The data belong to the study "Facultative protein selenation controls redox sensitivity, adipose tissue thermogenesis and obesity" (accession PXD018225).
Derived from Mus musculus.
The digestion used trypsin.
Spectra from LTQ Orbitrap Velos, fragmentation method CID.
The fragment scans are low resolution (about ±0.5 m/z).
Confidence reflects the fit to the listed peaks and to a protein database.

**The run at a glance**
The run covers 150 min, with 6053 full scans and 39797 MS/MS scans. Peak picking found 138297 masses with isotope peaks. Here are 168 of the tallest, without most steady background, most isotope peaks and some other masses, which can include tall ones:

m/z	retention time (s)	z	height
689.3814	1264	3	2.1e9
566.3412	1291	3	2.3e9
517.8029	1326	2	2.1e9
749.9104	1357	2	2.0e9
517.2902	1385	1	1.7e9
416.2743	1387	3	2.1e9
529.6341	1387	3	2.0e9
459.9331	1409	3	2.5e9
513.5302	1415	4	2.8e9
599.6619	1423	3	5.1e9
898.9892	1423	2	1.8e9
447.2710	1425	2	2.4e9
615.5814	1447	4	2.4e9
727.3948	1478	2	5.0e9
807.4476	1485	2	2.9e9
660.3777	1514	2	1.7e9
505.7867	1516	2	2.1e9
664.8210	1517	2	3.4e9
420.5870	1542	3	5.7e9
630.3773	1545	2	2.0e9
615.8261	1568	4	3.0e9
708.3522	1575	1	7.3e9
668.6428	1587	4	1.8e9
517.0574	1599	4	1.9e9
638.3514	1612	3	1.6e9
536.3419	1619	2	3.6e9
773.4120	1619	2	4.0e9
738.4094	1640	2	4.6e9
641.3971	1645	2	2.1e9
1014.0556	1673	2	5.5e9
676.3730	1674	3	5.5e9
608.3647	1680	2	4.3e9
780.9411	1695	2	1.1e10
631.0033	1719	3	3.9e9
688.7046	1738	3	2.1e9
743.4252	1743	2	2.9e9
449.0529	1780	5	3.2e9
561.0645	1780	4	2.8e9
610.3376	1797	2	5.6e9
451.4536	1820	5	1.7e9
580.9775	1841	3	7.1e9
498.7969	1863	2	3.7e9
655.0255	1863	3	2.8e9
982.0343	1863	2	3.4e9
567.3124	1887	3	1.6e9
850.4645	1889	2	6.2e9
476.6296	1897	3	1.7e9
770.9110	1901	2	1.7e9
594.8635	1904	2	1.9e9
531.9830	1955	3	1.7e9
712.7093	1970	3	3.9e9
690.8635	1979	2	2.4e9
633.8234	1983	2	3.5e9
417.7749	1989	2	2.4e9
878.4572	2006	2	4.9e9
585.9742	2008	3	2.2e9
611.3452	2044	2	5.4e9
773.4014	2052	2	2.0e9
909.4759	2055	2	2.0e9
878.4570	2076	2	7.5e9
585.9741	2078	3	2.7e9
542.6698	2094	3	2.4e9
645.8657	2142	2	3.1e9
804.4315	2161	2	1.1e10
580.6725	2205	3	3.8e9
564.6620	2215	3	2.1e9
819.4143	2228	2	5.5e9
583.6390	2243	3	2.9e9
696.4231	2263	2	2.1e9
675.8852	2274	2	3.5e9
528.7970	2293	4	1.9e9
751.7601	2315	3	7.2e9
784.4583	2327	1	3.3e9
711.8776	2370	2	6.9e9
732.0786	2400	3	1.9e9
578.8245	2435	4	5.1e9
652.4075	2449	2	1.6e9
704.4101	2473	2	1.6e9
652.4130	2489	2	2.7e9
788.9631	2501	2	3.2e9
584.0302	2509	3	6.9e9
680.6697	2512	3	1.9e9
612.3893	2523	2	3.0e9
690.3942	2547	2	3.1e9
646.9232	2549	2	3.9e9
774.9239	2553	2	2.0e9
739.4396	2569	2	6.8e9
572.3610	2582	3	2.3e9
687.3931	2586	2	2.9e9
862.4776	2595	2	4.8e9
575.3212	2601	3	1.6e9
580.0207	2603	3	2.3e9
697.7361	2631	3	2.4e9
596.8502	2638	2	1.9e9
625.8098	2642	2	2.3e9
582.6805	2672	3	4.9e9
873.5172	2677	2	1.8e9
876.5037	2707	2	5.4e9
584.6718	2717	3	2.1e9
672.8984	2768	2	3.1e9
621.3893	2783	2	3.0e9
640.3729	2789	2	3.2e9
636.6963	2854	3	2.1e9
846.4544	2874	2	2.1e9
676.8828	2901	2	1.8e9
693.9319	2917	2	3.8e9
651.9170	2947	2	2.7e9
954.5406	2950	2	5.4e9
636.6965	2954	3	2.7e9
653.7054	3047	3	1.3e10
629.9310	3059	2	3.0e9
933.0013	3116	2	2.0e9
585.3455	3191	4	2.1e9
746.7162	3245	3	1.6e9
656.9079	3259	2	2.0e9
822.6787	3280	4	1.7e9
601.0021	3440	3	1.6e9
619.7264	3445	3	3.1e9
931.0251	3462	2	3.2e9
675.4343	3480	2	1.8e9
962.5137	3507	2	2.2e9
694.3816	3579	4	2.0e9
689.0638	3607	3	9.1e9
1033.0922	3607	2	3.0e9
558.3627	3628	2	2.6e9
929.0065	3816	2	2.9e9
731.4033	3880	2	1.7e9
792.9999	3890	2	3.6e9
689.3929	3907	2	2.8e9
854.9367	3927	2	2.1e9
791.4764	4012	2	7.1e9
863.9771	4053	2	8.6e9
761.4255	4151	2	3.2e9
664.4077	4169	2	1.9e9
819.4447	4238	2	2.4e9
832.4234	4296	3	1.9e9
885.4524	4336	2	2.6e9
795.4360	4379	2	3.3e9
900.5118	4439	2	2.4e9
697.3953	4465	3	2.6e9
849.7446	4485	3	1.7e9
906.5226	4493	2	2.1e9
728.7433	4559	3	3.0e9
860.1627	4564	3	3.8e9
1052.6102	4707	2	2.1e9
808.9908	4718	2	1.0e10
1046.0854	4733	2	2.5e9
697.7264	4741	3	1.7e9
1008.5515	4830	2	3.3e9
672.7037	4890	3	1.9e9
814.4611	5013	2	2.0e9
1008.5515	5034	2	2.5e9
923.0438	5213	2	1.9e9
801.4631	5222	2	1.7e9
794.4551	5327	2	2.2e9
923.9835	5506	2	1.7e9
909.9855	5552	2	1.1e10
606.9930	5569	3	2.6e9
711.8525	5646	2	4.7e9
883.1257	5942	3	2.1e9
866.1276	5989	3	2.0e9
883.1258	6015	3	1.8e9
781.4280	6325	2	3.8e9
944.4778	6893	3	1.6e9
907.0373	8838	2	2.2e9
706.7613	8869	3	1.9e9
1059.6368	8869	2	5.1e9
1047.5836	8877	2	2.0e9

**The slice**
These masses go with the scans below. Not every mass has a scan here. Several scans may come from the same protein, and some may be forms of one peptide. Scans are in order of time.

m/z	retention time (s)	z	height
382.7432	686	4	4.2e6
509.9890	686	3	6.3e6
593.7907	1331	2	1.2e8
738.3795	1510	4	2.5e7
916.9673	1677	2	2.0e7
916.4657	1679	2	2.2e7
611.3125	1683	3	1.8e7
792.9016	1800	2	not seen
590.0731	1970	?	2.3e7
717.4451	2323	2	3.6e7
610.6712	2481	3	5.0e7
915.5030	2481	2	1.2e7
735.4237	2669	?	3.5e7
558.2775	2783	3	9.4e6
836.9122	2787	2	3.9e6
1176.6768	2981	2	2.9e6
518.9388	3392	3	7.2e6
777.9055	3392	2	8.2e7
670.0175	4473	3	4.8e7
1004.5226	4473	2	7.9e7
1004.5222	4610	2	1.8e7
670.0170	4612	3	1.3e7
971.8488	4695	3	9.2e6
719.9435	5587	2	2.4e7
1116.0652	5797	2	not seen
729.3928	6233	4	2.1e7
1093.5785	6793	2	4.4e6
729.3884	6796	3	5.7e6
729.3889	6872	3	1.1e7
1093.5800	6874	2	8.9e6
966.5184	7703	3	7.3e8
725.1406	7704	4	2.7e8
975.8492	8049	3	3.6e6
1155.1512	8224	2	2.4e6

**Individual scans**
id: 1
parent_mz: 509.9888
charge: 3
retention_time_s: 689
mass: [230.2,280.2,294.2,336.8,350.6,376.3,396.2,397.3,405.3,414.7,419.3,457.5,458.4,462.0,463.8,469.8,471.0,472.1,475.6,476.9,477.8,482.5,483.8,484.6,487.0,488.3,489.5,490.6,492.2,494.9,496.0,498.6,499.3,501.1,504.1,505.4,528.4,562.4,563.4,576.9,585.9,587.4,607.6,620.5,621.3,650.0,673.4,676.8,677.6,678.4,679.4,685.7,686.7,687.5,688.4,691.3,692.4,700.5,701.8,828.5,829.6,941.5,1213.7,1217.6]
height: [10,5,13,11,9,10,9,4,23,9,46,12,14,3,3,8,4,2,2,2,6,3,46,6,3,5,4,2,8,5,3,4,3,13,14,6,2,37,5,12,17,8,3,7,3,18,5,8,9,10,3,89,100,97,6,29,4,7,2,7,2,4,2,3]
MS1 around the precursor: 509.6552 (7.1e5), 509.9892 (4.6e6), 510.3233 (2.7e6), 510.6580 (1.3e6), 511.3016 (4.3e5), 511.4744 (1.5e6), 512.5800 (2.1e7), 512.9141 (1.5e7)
Peptide matches:
#1 (tmt)-K(tmt)LHEGEK(tmt) (secure, 99%)
From: Transmembrane protein 70, mitochondrial (Tmem70, Q921N7)
Identified fragments: 419.3 is b(3)^2, 483.8 is b(4)^2, 562.4 is y(3), 691.3 is y(4), 294.2 is b(1)^2, 576.9 is b(6)^2, 376.3 is y(1), 350.6 is b(2)^2, 414.7 is y(5)^2, 587.4 is b(1), 828.5 is y(5), 700.5 is b(2), 563.4 is y(3) iso1, 673.4 is y(4)-H2O, 692.4 is y(4) iso1, 941.5 is y(6), 829.6 is y(5) iso1

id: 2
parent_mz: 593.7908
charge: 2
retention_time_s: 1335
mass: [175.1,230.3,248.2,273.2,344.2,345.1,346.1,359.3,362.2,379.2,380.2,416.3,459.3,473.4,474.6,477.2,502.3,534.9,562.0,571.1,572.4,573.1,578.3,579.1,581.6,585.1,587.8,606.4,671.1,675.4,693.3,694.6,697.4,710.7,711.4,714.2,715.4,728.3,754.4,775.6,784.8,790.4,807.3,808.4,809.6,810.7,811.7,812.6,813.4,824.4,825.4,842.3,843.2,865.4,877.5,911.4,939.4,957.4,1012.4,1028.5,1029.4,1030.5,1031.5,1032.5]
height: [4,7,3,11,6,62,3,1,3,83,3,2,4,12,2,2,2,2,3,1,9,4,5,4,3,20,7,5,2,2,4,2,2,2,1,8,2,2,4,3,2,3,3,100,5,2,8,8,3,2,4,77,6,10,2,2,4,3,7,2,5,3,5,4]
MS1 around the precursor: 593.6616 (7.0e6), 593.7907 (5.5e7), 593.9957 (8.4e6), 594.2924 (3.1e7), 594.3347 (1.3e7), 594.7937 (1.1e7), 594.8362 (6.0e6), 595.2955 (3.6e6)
Peptide matches:
#1 (tmt)-N(deam)NFSDGFR (secure, 98%)
From: Phosphatidylinositol-3-phosphatase SAC1 (Sacm1l, Q9EP69)
Identified fragments: 808.4 is b(5), 379.2 is y(3), 842.3 is y(7), 345.1 is b(1), 585.1 is p-H2O^2, 865.4 is b(6), 1012.4 is b(7), 843.2 is y(7) iso1, 578.3 is a(3), 606.4 is b(3), 809.6 is b(5) iso1, 825.4 is y(7)-NH3, 175.1 is y(1), 693.3 is b(4), 459.3 is b(2), 790.4 is b(5)-H2O, 362.2 is y(3)-NH3, 380.2 is y(3) iso1, 824.4 is y(7)-H2O

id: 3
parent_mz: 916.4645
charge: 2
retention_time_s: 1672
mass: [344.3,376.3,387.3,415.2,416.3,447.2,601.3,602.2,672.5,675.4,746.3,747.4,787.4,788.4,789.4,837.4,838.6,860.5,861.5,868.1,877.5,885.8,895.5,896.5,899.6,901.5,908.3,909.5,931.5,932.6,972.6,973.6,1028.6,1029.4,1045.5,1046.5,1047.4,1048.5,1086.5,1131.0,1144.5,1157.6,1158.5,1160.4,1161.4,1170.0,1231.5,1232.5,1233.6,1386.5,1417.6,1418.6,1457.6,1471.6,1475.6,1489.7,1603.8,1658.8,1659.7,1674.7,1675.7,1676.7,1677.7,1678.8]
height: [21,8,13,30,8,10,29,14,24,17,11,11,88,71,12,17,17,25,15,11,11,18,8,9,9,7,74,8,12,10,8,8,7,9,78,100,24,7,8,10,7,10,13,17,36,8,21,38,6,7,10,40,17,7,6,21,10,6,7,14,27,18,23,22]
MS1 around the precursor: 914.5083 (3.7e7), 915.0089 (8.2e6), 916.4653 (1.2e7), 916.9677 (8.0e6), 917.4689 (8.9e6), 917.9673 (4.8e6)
Peptide matches:
#1 (tmt)-NAWADNANAC(nem)AK(tmt) (secure, 99%)
From: Phosphatidylinositol-3-phosphatase SAC1 (Sacm1l, Q9EP69)
Identified fragments: 787.4 is b(5), 1045.5 is y(7), 908.3 is p-NH3^2, 415.2 is b(2), 601.3 is b(3), 860.5 is y(5), 672.5 is b(4), 1231.5 is y(9), 344.3 is b(1), 1160.4 is y(8), 675.4 is y(3), 861.5 is y(5) iso1, 602.2 is b(3) iso1, 387.3 is a(2), 931.5 is y(6), 746.3 is y(4), 1157.6 is b(9), 1417.6 is y(10), 447.2 is y(2), 1086.5 is b(8), 416.3 is b(2) iso1, 972.6 is b(7), 376.3 is y(1), 901.5 is b(6), 1471.6 is y(11)-NH3, 1028.6 is y(7)-NH3

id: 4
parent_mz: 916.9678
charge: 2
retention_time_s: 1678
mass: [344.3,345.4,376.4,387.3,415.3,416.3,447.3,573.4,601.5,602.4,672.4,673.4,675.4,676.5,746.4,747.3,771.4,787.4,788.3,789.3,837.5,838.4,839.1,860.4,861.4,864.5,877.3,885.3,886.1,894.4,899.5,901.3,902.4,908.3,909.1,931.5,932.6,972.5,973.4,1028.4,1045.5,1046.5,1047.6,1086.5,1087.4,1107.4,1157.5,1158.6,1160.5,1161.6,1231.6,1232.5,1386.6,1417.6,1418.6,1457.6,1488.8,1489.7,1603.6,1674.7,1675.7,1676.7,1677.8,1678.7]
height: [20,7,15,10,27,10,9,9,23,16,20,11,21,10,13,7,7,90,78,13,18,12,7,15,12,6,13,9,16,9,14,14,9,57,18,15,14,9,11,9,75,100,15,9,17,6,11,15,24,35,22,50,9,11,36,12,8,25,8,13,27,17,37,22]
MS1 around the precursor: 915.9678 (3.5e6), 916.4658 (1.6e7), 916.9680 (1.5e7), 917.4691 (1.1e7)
Peptide matches:
#1 (tmt)-NAWADNANAC(nem)AK(tmt) at M+1 (probable, 85%)
#2 (tmt)-N(deam)AWADNANAC(nem)AK(tmt) (outside chance, 5%)
Either deamidation, or the instrument picked a heavier isotope.
From: Phosphatidylinositol-3-phosphatase SAC1 (Sacm1l, Q9EP69)
Identified fragments for the first candidate: 787.4 is b(5), 1045.5 is y(7), 908.3 is p-NH3^2, 415.3 is b(2), 1160.5 is y(8), 601.5 is b(3), 1231.6 is y(9), 675.4 is y(3), 344.3 is b(1), 672.4 is b(4), 376.4 is y(1), 931.5 is y(6), 860.4 is y(5), 746.4 is y(4), 673.4 is b(4) iso1, 1417.6 is y(10), 1157.5 is b(9), 416.3 is b(2) iso1, 387.3 is a(2), 676.5 is y(3) iso1, 573.4 is a(3), 447.3 is y(2), 1086.5 is b(8), 972.5 is b(7), 1488.8 is y(11), 747.3 is y(4) iso1

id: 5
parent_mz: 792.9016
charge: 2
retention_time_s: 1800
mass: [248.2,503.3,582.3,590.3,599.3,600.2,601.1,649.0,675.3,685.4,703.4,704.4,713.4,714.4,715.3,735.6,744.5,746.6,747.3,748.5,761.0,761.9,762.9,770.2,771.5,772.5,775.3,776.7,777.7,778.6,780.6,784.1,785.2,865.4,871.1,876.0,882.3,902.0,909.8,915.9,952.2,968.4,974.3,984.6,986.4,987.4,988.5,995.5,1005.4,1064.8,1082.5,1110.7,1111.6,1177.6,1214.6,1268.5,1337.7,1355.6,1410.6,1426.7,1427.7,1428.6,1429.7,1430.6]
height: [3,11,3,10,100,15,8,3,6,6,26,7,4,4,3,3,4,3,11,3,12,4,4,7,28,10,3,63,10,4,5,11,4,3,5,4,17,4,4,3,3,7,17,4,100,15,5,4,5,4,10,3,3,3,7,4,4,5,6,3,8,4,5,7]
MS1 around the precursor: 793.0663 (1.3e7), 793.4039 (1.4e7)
Peptide matches:
#1 (tmt)-SGESLPADC(nem)PVR (secure, 99%)
From: E3 ubiquitin-protein ligase RNF213 (Rnf213, E9Q555)
Identified fragments: 599.3 is y(4), 986.4 is b(8), 703.4 is b(5), 882.3 is y(7), 987.4 is b(8) iso1, 600.2 is y(4) iso1, 784.1 is p-H2O^2, 503.3 is b(3), 590.3 is b(4), 1082.5 is y(9), 968.4 is b(8)-H2O, 1214.6 is b(9), 704.4 is b(5) iso1, 1410.6 is b(11), 675.3 is a(5), 685.4 is b(5)-H2O, 714.4 is y(5), 995.5 is y(8), 865.4 is y(7)-NH3, 582.3 is y(4)-NH3

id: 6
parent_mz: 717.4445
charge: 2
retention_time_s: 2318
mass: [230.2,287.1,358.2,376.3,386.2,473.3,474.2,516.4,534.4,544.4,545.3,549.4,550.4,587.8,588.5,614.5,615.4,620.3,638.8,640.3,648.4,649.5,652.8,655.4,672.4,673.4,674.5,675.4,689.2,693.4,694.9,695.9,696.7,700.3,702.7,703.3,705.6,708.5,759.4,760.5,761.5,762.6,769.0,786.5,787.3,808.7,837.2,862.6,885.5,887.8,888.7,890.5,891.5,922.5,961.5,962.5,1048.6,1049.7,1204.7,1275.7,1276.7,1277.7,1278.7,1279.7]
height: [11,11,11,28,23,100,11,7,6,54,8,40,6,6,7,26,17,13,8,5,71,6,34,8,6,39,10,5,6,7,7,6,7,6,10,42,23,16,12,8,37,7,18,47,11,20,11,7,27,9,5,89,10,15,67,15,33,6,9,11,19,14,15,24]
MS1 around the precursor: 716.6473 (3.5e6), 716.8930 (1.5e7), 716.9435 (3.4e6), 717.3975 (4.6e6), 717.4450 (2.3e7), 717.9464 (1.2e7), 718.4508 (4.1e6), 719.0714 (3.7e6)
Peptide matches:
#1 (tmt)-GVYVIEAPK(tmt) (secure, 99%)
From: E3 ubiquitin-protein ligase RNF213 (Rnf213, E9Q555)
Identified fragments: 473.3 is y(2), 890.5 is b(6), 648.4 is b(4), 961.5 is b(7), 544.4 is y(3), 786.5 is y(5), 549.4 is b(3), 673.4 is y(4), 761.5 is b(5), 1048.6 is y(7), 376.3 is y(1), 885.5 is y(6), 386.2 is b(2), 708.5 is p-H2O^2, 962.5 is b(7) iso1, 620.3 is a(4), 358.2 is a(2) or y(1)-H2O, 787.3 is y(5) iso1, 474.2 is y(2) iso1, 287.1 is b(1), 674.5 is y(4) iso1, 891.5 is b(6) iso1, 655.4 is y(4)-H2O, 545.3 is y(3) iso1, 762.6 is b(5) iso1, 1049.7 is y(7) iso1, 649.5 is b(4) iso1, 550.4 is b(3) iso1

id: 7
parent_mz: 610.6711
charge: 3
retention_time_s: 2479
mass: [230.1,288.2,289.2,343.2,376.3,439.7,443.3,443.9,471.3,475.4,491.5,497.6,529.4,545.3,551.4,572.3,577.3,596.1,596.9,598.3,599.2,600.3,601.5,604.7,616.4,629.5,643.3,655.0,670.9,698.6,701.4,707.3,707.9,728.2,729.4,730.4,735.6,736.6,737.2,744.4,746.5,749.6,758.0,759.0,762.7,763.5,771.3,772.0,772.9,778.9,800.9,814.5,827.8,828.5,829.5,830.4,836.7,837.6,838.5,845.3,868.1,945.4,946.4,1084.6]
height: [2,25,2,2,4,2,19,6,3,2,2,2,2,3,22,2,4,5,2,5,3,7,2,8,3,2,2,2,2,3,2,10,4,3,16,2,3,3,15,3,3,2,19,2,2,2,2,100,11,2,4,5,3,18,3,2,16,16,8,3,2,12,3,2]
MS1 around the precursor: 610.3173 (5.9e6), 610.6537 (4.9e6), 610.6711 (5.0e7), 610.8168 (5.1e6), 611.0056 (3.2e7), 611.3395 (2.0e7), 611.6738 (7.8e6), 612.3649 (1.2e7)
Peptide matches:
#1 (tmt)-IQEETDRLAQELR (secure, 99%)
From: V-type proton ATPase subunit a (Tcirg1, Q91W06)
Identified fragments: 772.0 is b(11)^2, 288.2 is y(2), 551.4 is b(7)^2 or y(9)^2, 443.3 is a(2) or y(7)^2, 828.5 is b(12)^2, 729.4 is y(6) or b(4), 945.4 is b(6), 707.3 is b(10)^2, 600.3 is b(3), 598.3 is y(5)-H2O, 744.4 is y(12)^2, 471.3 is b(2), 616.4 is y(5), 545.3 is y(4), 946.4 is b(6) iso1, 572.3 is a(3), 343.2 is b(1), 601.5 is b(3) iso1

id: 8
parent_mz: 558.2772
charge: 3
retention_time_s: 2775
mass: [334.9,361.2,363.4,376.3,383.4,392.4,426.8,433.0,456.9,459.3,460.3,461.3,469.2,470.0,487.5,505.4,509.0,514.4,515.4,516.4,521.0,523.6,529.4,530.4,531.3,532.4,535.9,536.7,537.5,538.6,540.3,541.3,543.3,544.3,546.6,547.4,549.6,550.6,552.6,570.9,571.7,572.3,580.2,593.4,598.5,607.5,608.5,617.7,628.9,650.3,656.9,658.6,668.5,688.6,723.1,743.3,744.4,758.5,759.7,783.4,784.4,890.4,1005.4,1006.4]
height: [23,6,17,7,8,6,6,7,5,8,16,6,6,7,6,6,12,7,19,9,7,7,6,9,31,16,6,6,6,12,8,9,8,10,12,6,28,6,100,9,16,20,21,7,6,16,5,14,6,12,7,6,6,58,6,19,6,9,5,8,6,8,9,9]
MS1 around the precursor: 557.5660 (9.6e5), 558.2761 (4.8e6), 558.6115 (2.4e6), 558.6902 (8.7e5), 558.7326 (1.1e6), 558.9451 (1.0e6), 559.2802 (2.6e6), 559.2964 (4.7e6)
Peptide matches:
#1 (tmt)-VGEC(nem)FN(deam)HAVWR (secure, 99%)
From: Phosphatidylinositol-3-phosphatase SAC1 (Sacm1l, Q9EP69)
Identified fragments: 552.6 is p-H2O^3, 531.3 is y(4), 334.9 is y(5)^2, 580.2 is y(8)^2, 515.4 is b(3), 743.3 is b(4), 607.5 is b(8)^2, 571.7 is b(7)^2, 460.3 is y(3), 1005.4 is b(6), 783.4 is y(6), 890.4 is b(5), 656.9 is b(9)^2, 361.2 is y(2), 392.4 is y(6)^2, 668.5 is y(5), 744.4 is b(4) iso1, 461.3 is y(3) iso1

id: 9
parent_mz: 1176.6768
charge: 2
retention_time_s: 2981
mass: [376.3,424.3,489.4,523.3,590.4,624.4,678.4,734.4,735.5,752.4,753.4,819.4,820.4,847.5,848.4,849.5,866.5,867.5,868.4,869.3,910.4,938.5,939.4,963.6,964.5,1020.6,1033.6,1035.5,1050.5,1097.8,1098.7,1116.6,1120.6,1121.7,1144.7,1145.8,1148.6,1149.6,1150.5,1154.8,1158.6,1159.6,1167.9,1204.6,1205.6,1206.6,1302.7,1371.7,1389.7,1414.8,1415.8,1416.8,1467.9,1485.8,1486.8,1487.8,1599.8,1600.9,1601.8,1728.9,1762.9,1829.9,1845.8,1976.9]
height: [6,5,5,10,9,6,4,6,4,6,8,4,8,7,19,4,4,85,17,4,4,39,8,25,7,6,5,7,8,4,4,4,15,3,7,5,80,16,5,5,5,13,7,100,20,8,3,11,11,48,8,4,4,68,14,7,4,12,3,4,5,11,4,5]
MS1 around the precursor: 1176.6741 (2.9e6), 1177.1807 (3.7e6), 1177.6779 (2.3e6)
Peptide matches:
#1 (tmt)-GHVTQDAPIPGSPLYTIK(tmt) (secure, 99%)
From: 116 kDa U5 small nuclear ribonucleoprotein component (Eftud2, O08810)
Identified fragments: 1204.6 is y(9), 867.5 is b(6), 1148.6 is b(9), 1485.8 is y(12), 1414.8 is y(11), 938.5 is b(7), 963.6 is y(6), 1205.6 is y(9) iso1, 848.4 is y(5)-H2O, 868.4 is b(6) iso1, 1149.6 is b(9) iso1, 1120.6 is a(9), 1486.8 is b(13), 1600.9 is y(13), 1371.7 is b(12)-H2O, 1389.7 is b(12), 1829.9 is y(15), 523.3 is b(3), 590.4 is y(3), 1415.8 is y(11) iso1, 753.4 is y(4), 939.4 is b(7) iso1, 1050.5 is y(7), 1487.8 is b(13) iso1, 964.5 is y(6) iso1, 1035.5 is b(8), 624.4 is b(4), 752.4 is b(5), 376.3 is y(1), 424.3 is b(2), 1762.9 is b(15), 489.4 is y(2), 1976.9 is b(17), 1599.8 is b(14), 1728.9 is y(14), 910.4 is a(7), 1845.8 is b(16)-H2O, 1467.9 is y(12)-H2O, 866.5 is y(5), 1302.7 is b(11), 1601.8 is y(13) iso1

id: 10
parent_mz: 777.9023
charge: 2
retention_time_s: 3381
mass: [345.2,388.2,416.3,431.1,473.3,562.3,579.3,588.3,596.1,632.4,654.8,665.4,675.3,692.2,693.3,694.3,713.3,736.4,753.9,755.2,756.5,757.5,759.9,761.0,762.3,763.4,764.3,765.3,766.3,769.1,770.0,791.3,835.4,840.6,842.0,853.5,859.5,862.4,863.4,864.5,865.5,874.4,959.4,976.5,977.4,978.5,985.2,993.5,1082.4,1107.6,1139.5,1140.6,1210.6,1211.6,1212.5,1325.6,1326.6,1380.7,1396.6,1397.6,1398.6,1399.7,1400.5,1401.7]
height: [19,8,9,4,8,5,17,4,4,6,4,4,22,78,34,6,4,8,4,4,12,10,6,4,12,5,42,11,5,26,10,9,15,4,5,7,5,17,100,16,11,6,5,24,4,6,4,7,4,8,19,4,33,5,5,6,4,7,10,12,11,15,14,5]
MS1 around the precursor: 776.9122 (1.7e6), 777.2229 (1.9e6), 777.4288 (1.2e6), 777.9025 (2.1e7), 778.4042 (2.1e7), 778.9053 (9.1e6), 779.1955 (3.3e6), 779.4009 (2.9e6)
Peptide matches:
#1 (tmt)-DAYNAVPFSWR (secure, 99%)
From: E3 ubiquitin-protein ligase RNF213 (Rnf213, E9Q555)
Identified fragments: 863.4 is b(6), 692.2 is y(5), 764.3 is b(5), 1210.6 is y(10), 769.1 is p-H2O^2, 976.5 is y(8), 675.3 is b(4)-H2O or y(5)-NH3, 1139.5 is y(9), 345.2 is b(1), 862.4 is y(7), 579.3 is b(3), 864.5 is b(6) iso1, 835.4 is a(6), 765.3 is b(5) iso1, 416.3 is b(2), 791.3 is y(6), 736.4 is a(5), 388.2 is a(2), 1107.6 is b(8), 1380.7 is b(10), 1211.6 is y(10) iso1, 959.4 is y(8)-NH3, 1140.6 is y(9) iso1, 977.4 is y(8) iso1, 431.1 is y(3)-NH3, 665.4 is a(4)

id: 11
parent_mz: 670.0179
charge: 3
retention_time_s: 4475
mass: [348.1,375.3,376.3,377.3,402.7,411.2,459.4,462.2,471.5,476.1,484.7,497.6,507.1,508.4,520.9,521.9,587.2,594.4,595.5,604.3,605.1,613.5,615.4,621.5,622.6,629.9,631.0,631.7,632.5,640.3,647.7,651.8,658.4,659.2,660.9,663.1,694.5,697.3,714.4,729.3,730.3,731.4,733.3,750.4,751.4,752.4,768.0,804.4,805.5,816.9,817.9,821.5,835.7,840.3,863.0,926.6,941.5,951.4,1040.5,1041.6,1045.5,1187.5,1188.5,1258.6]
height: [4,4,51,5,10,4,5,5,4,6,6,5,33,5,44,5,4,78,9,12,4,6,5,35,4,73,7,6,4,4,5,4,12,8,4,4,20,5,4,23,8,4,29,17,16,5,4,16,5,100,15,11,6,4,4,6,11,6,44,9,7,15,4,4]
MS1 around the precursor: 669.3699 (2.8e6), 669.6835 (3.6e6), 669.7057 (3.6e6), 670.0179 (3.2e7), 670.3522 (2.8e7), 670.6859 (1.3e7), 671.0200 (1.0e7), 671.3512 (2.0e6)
Peptide matches:
#1 (tmt)-TC(nem)VAPDVFAENMK(tmt) (secure, 99%)
From: Hydroxymethylglutaryl-CoA synthase, cytoplasmic (Hmgcs1, Q8JZK9)
Identified fragments: 816.9 is b(12)^2, 594.4 is b(8)^2, 629.9 is b(9)^2, 376.3 is y(1), 520.9 is b(7)^2, 1040.5 is b(7), 621.5 is y(3), 507.1 is y(2), 733.3 is y(4)-NH3, 729.3 is b(4), 694.5 is b(10)^2, 750.4 is y(4), 804.4 is y(5)-NH3, 1187.5 is b(8), 604.3 is y(3)-NH3, 658.4 is b(3), 821.5 is y(5), 941.5 is b(6), 1041.6 is b(7) iso1, 730.3 is b(4) iso1, 484.7 is y(6)^2, 805.5 is y(5)-NH3 iso1, 377.3 is y(1) iso1, 471.5 is b(6)^2, 622.6 is y(3) iso1, 605.1 is y(3)-NH3 iso1, 1258.6 is b(9), 1188.5 is b(8) iso1

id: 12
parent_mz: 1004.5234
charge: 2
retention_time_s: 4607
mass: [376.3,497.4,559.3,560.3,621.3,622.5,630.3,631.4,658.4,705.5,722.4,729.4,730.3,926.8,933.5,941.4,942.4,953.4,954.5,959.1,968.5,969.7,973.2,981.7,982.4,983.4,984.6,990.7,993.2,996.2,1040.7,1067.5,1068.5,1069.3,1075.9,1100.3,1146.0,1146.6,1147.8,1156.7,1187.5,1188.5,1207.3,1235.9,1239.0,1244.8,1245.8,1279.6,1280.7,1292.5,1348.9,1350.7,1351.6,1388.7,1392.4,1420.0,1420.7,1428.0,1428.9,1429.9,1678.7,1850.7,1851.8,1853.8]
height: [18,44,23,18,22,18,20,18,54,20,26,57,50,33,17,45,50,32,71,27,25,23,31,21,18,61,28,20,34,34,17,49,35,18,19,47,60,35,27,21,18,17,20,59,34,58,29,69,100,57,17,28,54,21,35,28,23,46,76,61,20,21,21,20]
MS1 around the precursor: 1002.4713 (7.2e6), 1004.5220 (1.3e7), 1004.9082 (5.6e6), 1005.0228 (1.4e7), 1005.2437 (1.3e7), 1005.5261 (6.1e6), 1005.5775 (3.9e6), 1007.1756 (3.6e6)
Same neutral mass as scan 11, in a different charge state, but 2 min later. Shared peaks include scan 11's b(3), b(4), b(6), b(8), y(1) and y(3).
Peptide matches:
#1 (tmt)-TC(nem)VAPDVFAENMK(tmt) (secure, 99%)
From: Hydroxymethylglutaryl-CoA synthase, cytoplasmic (Hmgcs1, Q8JZK9)
Identified fragments: 1279.6 is y(9), 729.4 is b(4), 658.4 is b(3), 1067.5 is y(7), 941.4 is b(6), 1068.5 is y(7) iso1, 1350.7 is y(10), 968.5 is y(6), 559.3 is b(2), 621.3 is y(3), 630.3 is a(3), 1187.5 is b(8), 376.3 is y(1), 1188.5 is b(8) iso1

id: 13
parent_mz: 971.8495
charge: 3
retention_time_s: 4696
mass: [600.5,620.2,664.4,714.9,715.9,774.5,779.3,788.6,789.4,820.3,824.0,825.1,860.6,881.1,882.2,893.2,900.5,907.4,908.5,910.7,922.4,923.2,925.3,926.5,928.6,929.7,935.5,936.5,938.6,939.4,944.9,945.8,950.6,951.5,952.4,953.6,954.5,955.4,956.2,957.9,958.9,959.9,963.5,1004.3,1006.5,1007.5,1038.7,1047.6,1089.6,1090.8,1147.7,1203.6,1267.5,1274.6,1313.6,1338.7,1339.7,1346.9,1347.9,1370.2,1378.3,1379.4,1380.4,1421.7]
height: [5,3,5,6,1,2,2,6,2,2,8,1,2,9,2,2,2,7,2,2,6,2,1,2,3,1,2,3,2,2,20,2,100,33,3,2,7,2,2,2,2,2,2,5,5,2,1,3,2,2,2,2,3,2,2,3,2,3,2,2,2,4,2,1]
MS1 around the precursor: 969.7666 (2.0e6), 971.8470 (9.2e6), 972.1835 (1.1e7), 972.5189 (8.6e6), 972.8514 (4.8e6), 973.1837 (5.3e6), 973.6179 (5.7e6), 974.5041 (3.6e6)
Peptide matches:
#1 (tmt)-GSEK(tmt)PLEQTFANM(ox)VSSLGSGMIR (secure, 99%)
From: Phosphatidylinositol-3-phosphatase SAC1 (Sacm1l, Q9EP69)
Identified fragments: 881.1 is b(12)^2, 824.0 is b(11)^2, 954.5 is b(13)^2, 907.4 is y(9), 788.6 is b(10)^2, 714.9 is b(9)^2, 922.4 is y(17)^2, 1004.3 is b(14)^2, 1006.5 is y(10), 664.4 is b(8)^2, 1338.7 is y(13), 620.2 is y(6), 1267.5 is y(12), 1047.6 is b(15)^2, 908.5 is y(9) iso1, 820.3 is y(8), 1370.2 is b(22)^2, 1147.7 is b(17)^2, 1007.5 is y(10) iso1, 1339.7 is y(13) iso1

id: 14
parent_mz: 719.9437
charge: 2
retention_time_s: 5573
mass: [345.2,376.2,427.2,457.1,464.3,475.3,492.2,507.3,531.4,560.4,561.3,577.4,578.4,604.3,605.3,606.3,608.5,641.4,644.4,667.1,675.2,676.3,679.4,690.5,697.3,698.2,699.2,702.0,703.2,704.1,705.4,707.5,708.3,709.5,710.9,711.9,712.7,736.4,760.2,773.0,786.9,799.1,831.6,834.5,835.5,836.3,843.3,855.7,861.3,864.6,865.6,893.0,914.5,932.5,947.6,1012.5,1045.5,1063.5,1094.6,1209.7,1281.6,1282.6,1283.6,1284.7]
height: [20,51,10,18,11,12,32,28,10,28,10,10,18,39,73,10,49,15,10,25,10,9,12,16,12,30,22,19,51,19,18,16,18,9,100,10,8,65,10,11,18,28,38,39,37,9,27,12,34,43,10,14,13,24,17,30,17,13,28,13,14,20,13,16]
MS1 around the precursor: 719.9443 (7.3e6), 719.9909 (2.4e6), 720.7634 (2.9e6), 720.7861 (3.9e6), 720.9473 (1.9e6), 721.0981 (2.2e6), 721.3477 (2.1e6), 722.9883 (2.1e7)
Peptide matches:
#1 (tmt)-DFLLLTMK(tmt) (secure, 99%)
From: E3 ubiquitin-protein ligase RNF213 (Rnf213, E9Q555)
Identified fragments: 710.9 is p-H2O^2, 605.3 is b(3), 376.2 is y(1), 834.5 is y(5), 831.6 is b(5), 492.2 is b(2), 507.3 is y(2), 1094.6 is y(7), 932.5 is b(6), 345.2 is b(1), 1045.5 is b(7)-H2O, 947.6 is y(6), 914.5 is b(6)-H2O, 1063.5 is b(7), 464.3 is a(2), 606.3 is b(3) iso1

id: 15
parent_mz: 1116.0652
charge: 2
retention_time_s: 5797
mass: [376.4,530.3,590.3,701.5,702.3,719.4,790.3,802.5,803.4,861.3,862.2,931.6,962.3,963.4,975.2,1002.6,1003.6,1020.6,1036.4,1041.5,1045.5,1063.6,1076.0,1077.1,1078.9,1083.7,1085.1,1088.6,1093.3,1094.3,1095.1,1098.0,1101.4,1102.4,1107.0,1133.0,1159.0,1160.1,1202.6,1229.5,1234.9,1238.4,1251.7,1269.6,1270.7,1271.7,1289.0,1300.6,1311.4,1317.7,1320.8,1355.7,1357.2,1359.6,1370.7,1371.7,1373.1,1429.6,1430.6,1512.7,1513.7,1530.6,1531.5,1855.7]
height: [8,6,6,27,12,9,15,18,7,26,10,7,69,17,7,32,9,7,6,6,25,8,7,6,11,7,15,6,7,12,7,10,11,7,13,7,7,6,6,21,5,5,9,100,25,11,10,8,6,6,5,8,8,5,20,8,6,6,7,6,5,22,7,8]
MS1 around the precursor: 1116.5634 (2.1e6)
Peptide matches:
#1 (ac)-MTEWEAATPAVAETPDIK(tmt) (secure, 99%)
From: Small ribosomal subunit protein uS7 (Rps5, P97461)
Identified fragments: 1269.6 is y(10), 962.3 is b(8), 1002.6 is y(7), 701.5 is y(4), 861.3 is b(7), 1270.7 is y(10) iso1, 1530.6 is b(14), 1229.5 is b(11), 1370.7 is y(11), 802.5 is y(5), 963.4 is b(8) iso1, 790.3 is b(6), 1107.0 is p-H2O^2, 702.3 is y(4) iso1, 862.2 is b(7) iso1, 1003.6 is y(7) iso1, 1251.7 is y(10)-H2O, 719.4 is b(5), 376.4 is y(1), 1855.7 is b(17), 1300.6 is b(12), 1371.7 is y(11) iso1, 1083.7 is y(8)-H2O, 1531.5 is b(14) iso1, 803.4 is y(5) iso1, 1020.6 is y(17)-H2O^2, 1430.6 is b(13) iso1, 931.6 is y(6), 1429.6 is b(13), 1041.5 is b(9)-H2O, 1512.7 is b(14)-H2O, 590.3 is b(4), 1513.7 is b(14)-H2O iso1

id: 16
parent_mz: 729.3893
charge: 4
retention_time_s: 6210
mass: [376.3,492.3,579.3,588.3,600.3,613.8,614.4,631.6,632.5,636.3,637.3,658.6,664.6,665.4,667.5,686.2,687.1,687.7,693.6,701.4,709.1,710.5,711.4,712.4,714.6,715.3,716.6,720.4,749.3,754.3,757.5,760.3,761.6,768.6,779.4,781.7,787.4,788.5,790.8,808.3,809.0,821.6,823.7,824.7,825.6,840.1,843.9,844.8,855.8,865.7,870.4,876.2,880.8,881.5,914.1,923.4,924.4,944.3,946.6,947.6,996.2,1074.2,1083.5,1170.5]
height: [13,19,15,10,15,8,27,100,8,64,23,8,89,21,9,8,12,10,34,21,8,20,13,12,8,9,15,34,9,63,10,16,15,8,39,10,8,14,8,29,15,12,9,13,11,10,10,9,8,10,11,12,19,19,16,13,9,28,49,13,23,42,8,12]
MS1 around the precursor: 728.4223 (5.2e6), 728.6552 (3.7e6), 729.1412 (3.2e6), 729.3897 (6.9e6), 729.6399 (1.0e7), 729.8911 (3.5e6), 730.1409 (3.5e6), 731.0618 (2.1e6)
Peptide matches:
#1 (tmt)-GSEK(tmt)PLEQTFANMVSSLGSGM(ox)IR at M+1 (secure, 98%)
From: Phosphatidylinositol-3-phosphatase SAC1 (Sacm1l, Q9EP69)
Identified fragments: 664.6 is b(8)^2, 636.3 is y(6), 946.6 is b(13)^2, 1074.2 is b(16)-H2O^2, 637.3 is y(6) iso1, 996.2 is b(14)^2, 492.3 is y(4), 600.3 is b(7)^2, 579.3 is y(5), 788.5 is b(10)^2, 923.4 is y(9), 749.3 is y(7), 924.4 is y(9) iso1

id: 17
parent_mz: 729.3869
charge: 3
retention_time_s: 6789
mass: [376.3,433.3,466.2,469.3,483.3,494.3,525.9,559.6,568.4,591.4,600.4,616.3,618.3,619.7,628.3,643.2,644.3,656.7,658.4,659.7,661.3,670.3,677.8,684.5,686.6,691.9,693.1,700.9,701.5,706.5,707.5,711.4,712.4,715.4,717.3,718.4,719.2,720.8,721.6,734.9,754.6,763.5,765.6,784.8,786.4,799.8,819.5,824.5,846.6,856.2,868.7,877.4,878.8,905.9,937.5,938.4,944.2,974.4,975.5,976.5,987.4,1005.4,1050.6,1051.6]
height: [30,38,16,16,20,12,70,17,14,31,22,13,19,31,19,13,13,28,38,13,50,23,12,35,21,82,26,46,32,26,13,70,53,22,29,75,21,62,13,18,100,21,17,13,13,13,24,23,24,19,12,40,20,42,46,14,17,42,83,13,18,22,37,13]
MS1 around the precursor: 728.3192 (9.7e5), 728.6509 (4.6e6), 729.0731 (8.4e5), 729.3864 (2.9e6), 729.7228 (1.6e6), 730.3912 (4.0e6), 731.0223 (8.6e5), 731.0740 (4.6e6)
Peptide matches:
#1 (tmt)-C(nem)GIPVIIMGETGC(nem)GK(tmt) (secure, 99%)
From: E3 ubiquitin-protein ligase RNF213 (Rnf213, E9Q555)
Identified fragments: 754.6 is b(12)-H2O^2, 718.4 is y(4), 525.9 is b(7)^2, 661.3 is y(3), 937.5 is b(6), 905.9 is b(14)^2, 877.4 is b(13)^2, 433.3 is y(2), 1050.6 is b(7), 684.5 is b(10)^2, 619.7 is b(9)^2, 591.4 is b(8)^2, 376.3 is y(1), 819.5 is y(5), 824.5 is b(5), 600.4 is a(3), 1005.4 is y(7), 719.2 is y(4) iso1, 763.5 is b(12)^2, 628.3 is b(3), 734.9 is b(11)^2, 938.4 is b(6) iso1, 1051.6 is b(7) iso1

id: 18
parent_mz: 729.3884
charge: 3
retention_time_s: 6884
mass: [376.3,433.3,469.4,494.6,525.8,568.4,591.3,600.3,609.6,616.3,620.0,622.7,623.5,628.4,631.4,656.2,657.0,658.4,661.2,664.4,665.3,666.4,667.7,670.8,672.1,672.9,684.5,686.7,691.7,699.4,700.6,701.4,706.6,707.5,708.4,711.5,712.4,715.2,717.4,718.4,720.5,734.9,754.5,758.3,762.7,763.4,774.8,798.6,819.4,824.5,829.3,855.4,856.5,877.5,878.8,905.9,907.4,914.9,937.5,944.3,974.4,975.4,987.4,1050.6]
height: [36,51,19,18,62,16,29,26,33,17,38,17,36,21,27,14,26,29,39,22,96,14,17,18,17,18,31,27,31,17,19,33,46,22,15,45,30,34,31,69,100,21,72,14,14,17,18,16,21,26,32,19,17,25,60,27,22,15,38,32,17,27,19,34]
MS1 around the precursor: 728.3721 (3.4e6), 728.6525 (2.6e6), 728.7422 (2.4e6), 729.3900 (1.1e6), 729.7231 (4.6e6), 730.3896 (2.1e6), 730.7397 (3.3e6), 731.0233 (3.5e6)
Same precursor as scan 17, but 2 min later. Shared peaks include scan 17's b(12)^2, b(13)^2, b(14)^2, y(1), y(2), y(3), y(4) and y(5).
Peptide matches:
#1 (tmt)-C(nem)GIPVIIMGETGC(nem)GK(tmt) (secure, 99%)
From: E3 ubiquitin-protein ligase RNF213 (Rnf213, E9Q555)
Identified fragments: 754.5 is b(12)-H2O^2, 718.4 is y(4), 525.8 is b(7)^2, 433.3 is y(2), 661.2 is y(3), 620.0 is b(9)^2, 937.5 is b(6), 376.3 is y(1), 1050.6 is b(7), 684.5 is b(10)^2, 591.3 is b(8)^2, 905.9 is b(14)^2, 600.3 is a(3), 824.5 is b(5), 877.5 is b(13)^2, 734.9 is b(11)^2, 628.4 is b(3), 819.4 is y(5), 763.4 is b(12)^2

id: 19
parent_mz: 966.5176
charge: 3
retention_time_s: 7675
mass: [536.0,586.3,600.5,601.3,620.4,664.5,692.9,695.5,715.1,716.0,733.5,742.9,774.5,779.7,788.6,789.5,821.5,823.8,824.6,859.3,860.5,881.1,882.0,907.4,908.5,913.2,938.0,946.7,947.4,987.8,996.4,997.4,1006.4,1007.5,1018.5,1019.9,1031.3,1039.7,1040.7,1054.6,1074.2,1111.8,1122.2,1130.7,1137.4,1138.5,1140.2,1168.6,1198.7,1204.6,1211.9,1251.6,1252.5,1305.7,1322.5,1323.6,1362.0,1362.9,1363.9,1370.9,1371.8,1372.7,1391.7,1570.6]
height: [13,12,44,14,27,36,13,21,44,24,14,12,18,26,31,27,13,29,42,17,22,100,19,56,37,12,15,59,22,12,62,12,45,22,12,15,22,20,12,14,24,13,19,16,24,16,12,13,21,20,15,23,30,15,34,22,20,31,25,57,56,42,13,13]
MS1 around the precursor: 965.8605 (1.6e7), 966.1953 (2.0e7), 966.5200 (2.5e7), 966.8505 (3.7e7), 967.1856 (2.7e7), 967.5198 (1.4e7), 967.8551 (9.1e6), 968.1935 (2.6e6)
Relative to scan 13, the neutral mass is about 16.00 Da lighter. Recurring here: that scan's b(8)^2, b(9)^2, b(10)^2, b(11)^2, b(12)^2, y(6), y(9) and y(10). Moved by the same mass, divided by the ion's charge: scan 13's b(13)^2 to 946.7, b(14)^2 to 996.4, b(15)^2 to 1039.7, y(12) to 1251.6, y(13) to 1322.5.
Peptide matches:
#1 (tmt)-GSEK(tmt)PLEQTFANMVSSLGSGMIR (secure, 99%)
From: Phosphatidylinositol-3-phosphatase SAC1 (Sacm1l, Q9EP69)
Identified fragments: 881.1 is b(12)^2, 996.4 is b(14)^2, 946.7 is b(13)^2, 907.4 is y(9), 1006.4 is y(10), 600.5 is b(7)^2, 715.1 is b(9)^2, 908.5 is y(9) iso1, 664.5 is b(8)^2, 1322.5 is y(13), 788.6 is b(10)^2, 823.8 is b(11)^2, 620.4 is y(6), 1137.4 is y(11), 1074.2 is b(16)-H2O^2, 1251.6 is y(12), 1323.6 is y(13) iso1, 860.5 is b(4), 1007.5 is y(10) iso1, 1039.7 is b(15)^2, 1138.5 is y(11) iso1, 1130.7 is b(17)-H2O^2, 1019.9 is y(19)^2, 1211.9 is b(19)^2, 1305.7 is b(21)^2, 536.0 is b(6)^2, 1570.6 is y(15)

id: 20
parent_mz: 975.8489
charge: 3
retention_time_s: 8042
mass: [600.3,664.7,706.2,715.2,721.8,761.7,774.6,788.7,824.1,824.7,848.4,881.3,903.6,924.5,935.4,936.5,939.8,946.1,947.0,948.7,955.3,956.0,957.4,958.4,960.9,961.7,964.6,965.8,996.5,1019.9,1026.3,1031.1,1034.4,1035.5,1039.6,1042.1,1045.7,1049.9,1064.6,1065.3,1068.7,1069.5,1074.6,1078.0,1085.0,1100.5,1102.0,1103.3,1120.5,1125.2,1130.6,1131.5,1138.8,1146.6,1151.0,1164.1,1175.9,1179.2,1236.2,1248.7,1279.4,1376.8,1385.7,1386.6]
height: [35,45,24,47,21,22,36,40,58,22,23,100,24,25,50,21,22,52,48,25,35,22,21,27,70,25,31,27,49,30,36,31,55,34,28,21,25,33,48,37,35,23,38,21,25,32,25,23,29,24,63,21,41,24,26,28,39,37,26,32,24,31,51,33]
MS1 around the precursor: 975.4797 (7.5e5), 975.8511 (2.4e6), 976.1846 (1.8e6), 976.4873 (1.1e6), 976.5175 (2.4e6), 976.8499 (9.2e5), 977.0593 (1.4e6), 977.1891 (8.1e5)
Relative to scan 19, the neutral mass is about 27.99 Da heavier. The peaks in common include scan 19's b(10)^2, b(11)^2, b(12)^2, b(14)^2 and b(15)^2. Shifted by that mass: scan 19's y(9) to 935.4, y(10) to 1034.4, y(12) to 1279.4.
Peptide matches:
#1 (tmt)-GSEK(tmt)PLEQTFANMVSSLGS(fo)GMIR (uncertain, 55%)
#2 (tmt)-GSEK(tmt)PLEQTFANMVSS(fo)LGSGMIR (outside chance, 25%)
#3 anything else (outside chance, 20%)
The doubt is over which residue is modified.
From: Phosphatidylinositol-3-phosphatase SAC1 (Sacm1l, Q9EP69), if the peptide is right
Identified fragments for the first candidate: 881.3 is b(12)^2, 824.1 is b(11)^2, 1034.4 is y(10), 935.4 is y(9), 996.5 is b(14)^2, 788.7 is b(10)^2, 1035.5 is y(10) iso1, 1039.6 is b(15)^2, 1279.4 is y(12), 848.4 is y(8), 957.4 is b(5), 936.5 is y(9) iso1

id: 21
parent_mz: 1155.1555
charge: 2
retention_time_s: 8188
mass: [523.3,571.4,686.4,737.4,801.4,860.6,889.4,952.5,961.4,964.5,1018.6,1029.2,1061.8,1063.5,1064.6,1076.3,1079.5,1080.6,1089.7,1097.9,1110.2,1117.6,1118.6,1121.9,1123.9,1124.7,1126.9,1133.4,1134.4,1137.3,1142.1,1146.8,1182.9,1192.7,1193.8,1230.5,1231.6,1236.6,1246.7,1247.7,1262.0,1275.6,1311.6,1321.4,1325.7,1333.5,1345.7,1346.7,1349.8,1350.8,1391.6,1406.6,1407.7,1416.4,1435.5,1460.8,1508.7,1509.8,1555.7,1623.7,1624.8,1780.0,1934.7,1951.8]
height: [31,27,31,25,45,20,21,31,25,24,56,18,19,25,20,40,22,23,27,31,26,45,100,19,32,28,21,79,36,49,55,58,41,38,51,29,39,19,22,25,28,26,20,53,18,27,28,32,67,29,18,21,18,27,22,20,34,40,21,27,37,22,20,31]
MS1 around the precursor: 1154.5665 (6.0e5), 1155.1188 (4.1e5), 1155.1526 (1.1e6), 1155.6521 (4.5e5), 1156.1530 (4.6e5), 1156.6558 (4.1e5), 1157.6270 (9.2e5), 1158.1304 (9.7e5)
Peptide matches:
#1 (tmt)-ETAC(nem)TTGVLQTLTLFK(tmt) (probable, 90%)
From: Aspartyl aminopeptidase (Dnpep, Q9Z2W0)
Identified fragments: 1018.6 is b(7), 1117.6 is b(8), 1192.7 is y(8), 523.3 is y(2), 1230.5 is b(9), 737.4 is y(4), 961.4 is b(6), 1079.5 is y(7), 1555.7 is b(12)-NH3, 860.6 is b(5), 1061.8 is y(7)-H2O

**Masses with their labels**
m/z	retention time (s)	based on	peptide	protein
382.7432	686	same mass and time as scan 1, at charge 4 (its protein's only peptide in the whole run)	(tmt)-K(tmt)LHEGEK(tmt)	Tmem70 (rests on one peptide)
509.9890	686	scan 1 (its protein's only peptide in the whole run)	(tmt)-K(tmt)LHEGEK(tmt)	Tmem70 (rests on one peptide)
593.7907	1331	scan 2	(tmt)-N(deam)NFSDGFR	Sacm1l
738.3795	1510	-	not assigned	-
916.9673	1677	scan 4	(tmt)-NAWADNANAC(nem)AK(tmt) at M+1	Sacm1l
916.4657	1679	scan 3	(tmt)-NAWADNANAC(nem)AK(tmt)	Sacm1l
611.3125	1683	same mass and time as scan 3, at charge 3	(tmt)-NAWADNANAC(nem)AK(tmt)	Sacm1l
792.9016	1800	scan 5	(tmt)-SGESLPADC(nem)PVR	Rnf213
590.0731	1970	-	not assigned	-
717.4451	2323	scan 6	(tmt)-GVYVIEAPK(tmt)	Rnf213
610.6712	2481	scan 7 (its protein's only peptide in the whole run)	(tmt)-IQEETDRLAQELR	Tcirg1 (rests on one peptide)
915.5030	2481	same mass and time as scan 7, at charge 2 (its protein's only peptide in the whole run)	(tmt)-IQEETDRLAQELR	Tcirg1 (rests on one peptide)
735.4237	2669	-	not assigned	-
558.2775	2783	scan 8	(tmt)-VGEC(nem)FN(deam)HAVWR	Sacm1l
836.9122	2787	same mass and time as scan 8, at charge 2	(tmt)-VGEC(nem)FN(deam)HAVWR	Sacm1l
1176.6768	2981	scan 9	(tmt)-GHVTQDAPIPGSPLYTIK(tmt)	Eftud2
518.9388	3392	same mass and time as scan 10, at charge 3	(tmt)-DAYNAVPFSWR	Rnf213
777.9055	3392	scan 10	(tmt)-DAYNAVPFSWR	Rnf213
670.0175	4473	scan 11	(tmt)-TC(nem)VAPDVFAENMK(tmt)	Hmgcs1
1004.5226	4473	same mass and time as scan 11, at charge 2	(tmt)-TC(nem)VAPDVFAENMK(tmt)	Hmgcs1
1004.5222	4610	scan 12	(tmt)-TC(nem)VAPDVFAENMK(tmt)	Hmgcs1
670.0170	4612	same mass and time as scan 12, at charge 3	(tmt)-TC(nem)VAPDVFAENMK(tmt)	Hmgcs1
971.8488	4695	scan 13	(tmt)-GSEK(tmt)PLEQTFANM(ox)VSSLGSGMIR	Sacm1l
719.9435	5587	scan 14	(tmt)-DFLLLTMK(tmt)	Rnf213
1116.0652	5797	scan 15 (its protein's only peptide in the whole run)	(ac)-MTEWEAATPAVAETPDIK(tmt)	Rps5 (rests on one peptide)
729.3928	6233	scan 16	(tmt)-GSEK(tmt)PLEQTFANMVSSLGSGM(ox)IR at M+1	Sacm1l
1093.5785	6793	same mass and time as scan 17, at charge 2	(tmt)-C(nem)GIPVIIMGETGC(nem)GK(tmt)	Rnf213
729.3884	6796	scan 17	(tmt)-C(nem)GIPVIIMGETGC(nem)GK(tmt)	Rnf213
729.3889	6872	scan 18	(tmt)-C(nem)GIPVIIMGETGC(nem)GK(tmt)	Rnf213
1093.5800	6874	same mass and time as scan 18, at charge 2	(tmt)-C(nem)GIPVIIMGETGC(nem)GK(tmt)	Rnf213
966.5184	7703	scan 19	(tmt)-GSEK(tmt)PLEQTFANMVSSLGSGMIR	Sacm1l
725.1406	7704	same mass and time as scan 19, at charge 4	(tmt)-GSEK(tmt)PLEQTFANMVSSLGSGMIR	Sacm1l
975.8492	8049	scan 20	(tmt)-GSEK(tmt)PLEQTFANMVSSLGS(fo)GMIR (uncertain)	Sacm1l, if the peptide is right
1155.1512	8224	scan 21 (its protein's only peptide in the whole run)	(tmt)-ETAC(nem)TTGVLQTLTLFK(tmt)	Dnpep (rests on one peptide)

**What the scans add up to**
- Scans 2, 3, 4, 8, 13, 16 and 19: 4 peptides of Phosphatidylinositol-3-phosphatase SAC1 (Sacm1l, Q9EP69). These scans cover residues 81-91, 312-334, 436-447 and 484-491 of its 587 residues. Scan 20 may belong here too.
- Scans 5, 6, 10, 14, 17 and 18: 5 peptides of E3 ubiquitin-protein ligase RNF213 (Rnf213, E9Q555). These scans cover residues 578-589, 1507-1515, 2373-2387, 3650-3660 and 3716-3723 of its 5148 residues.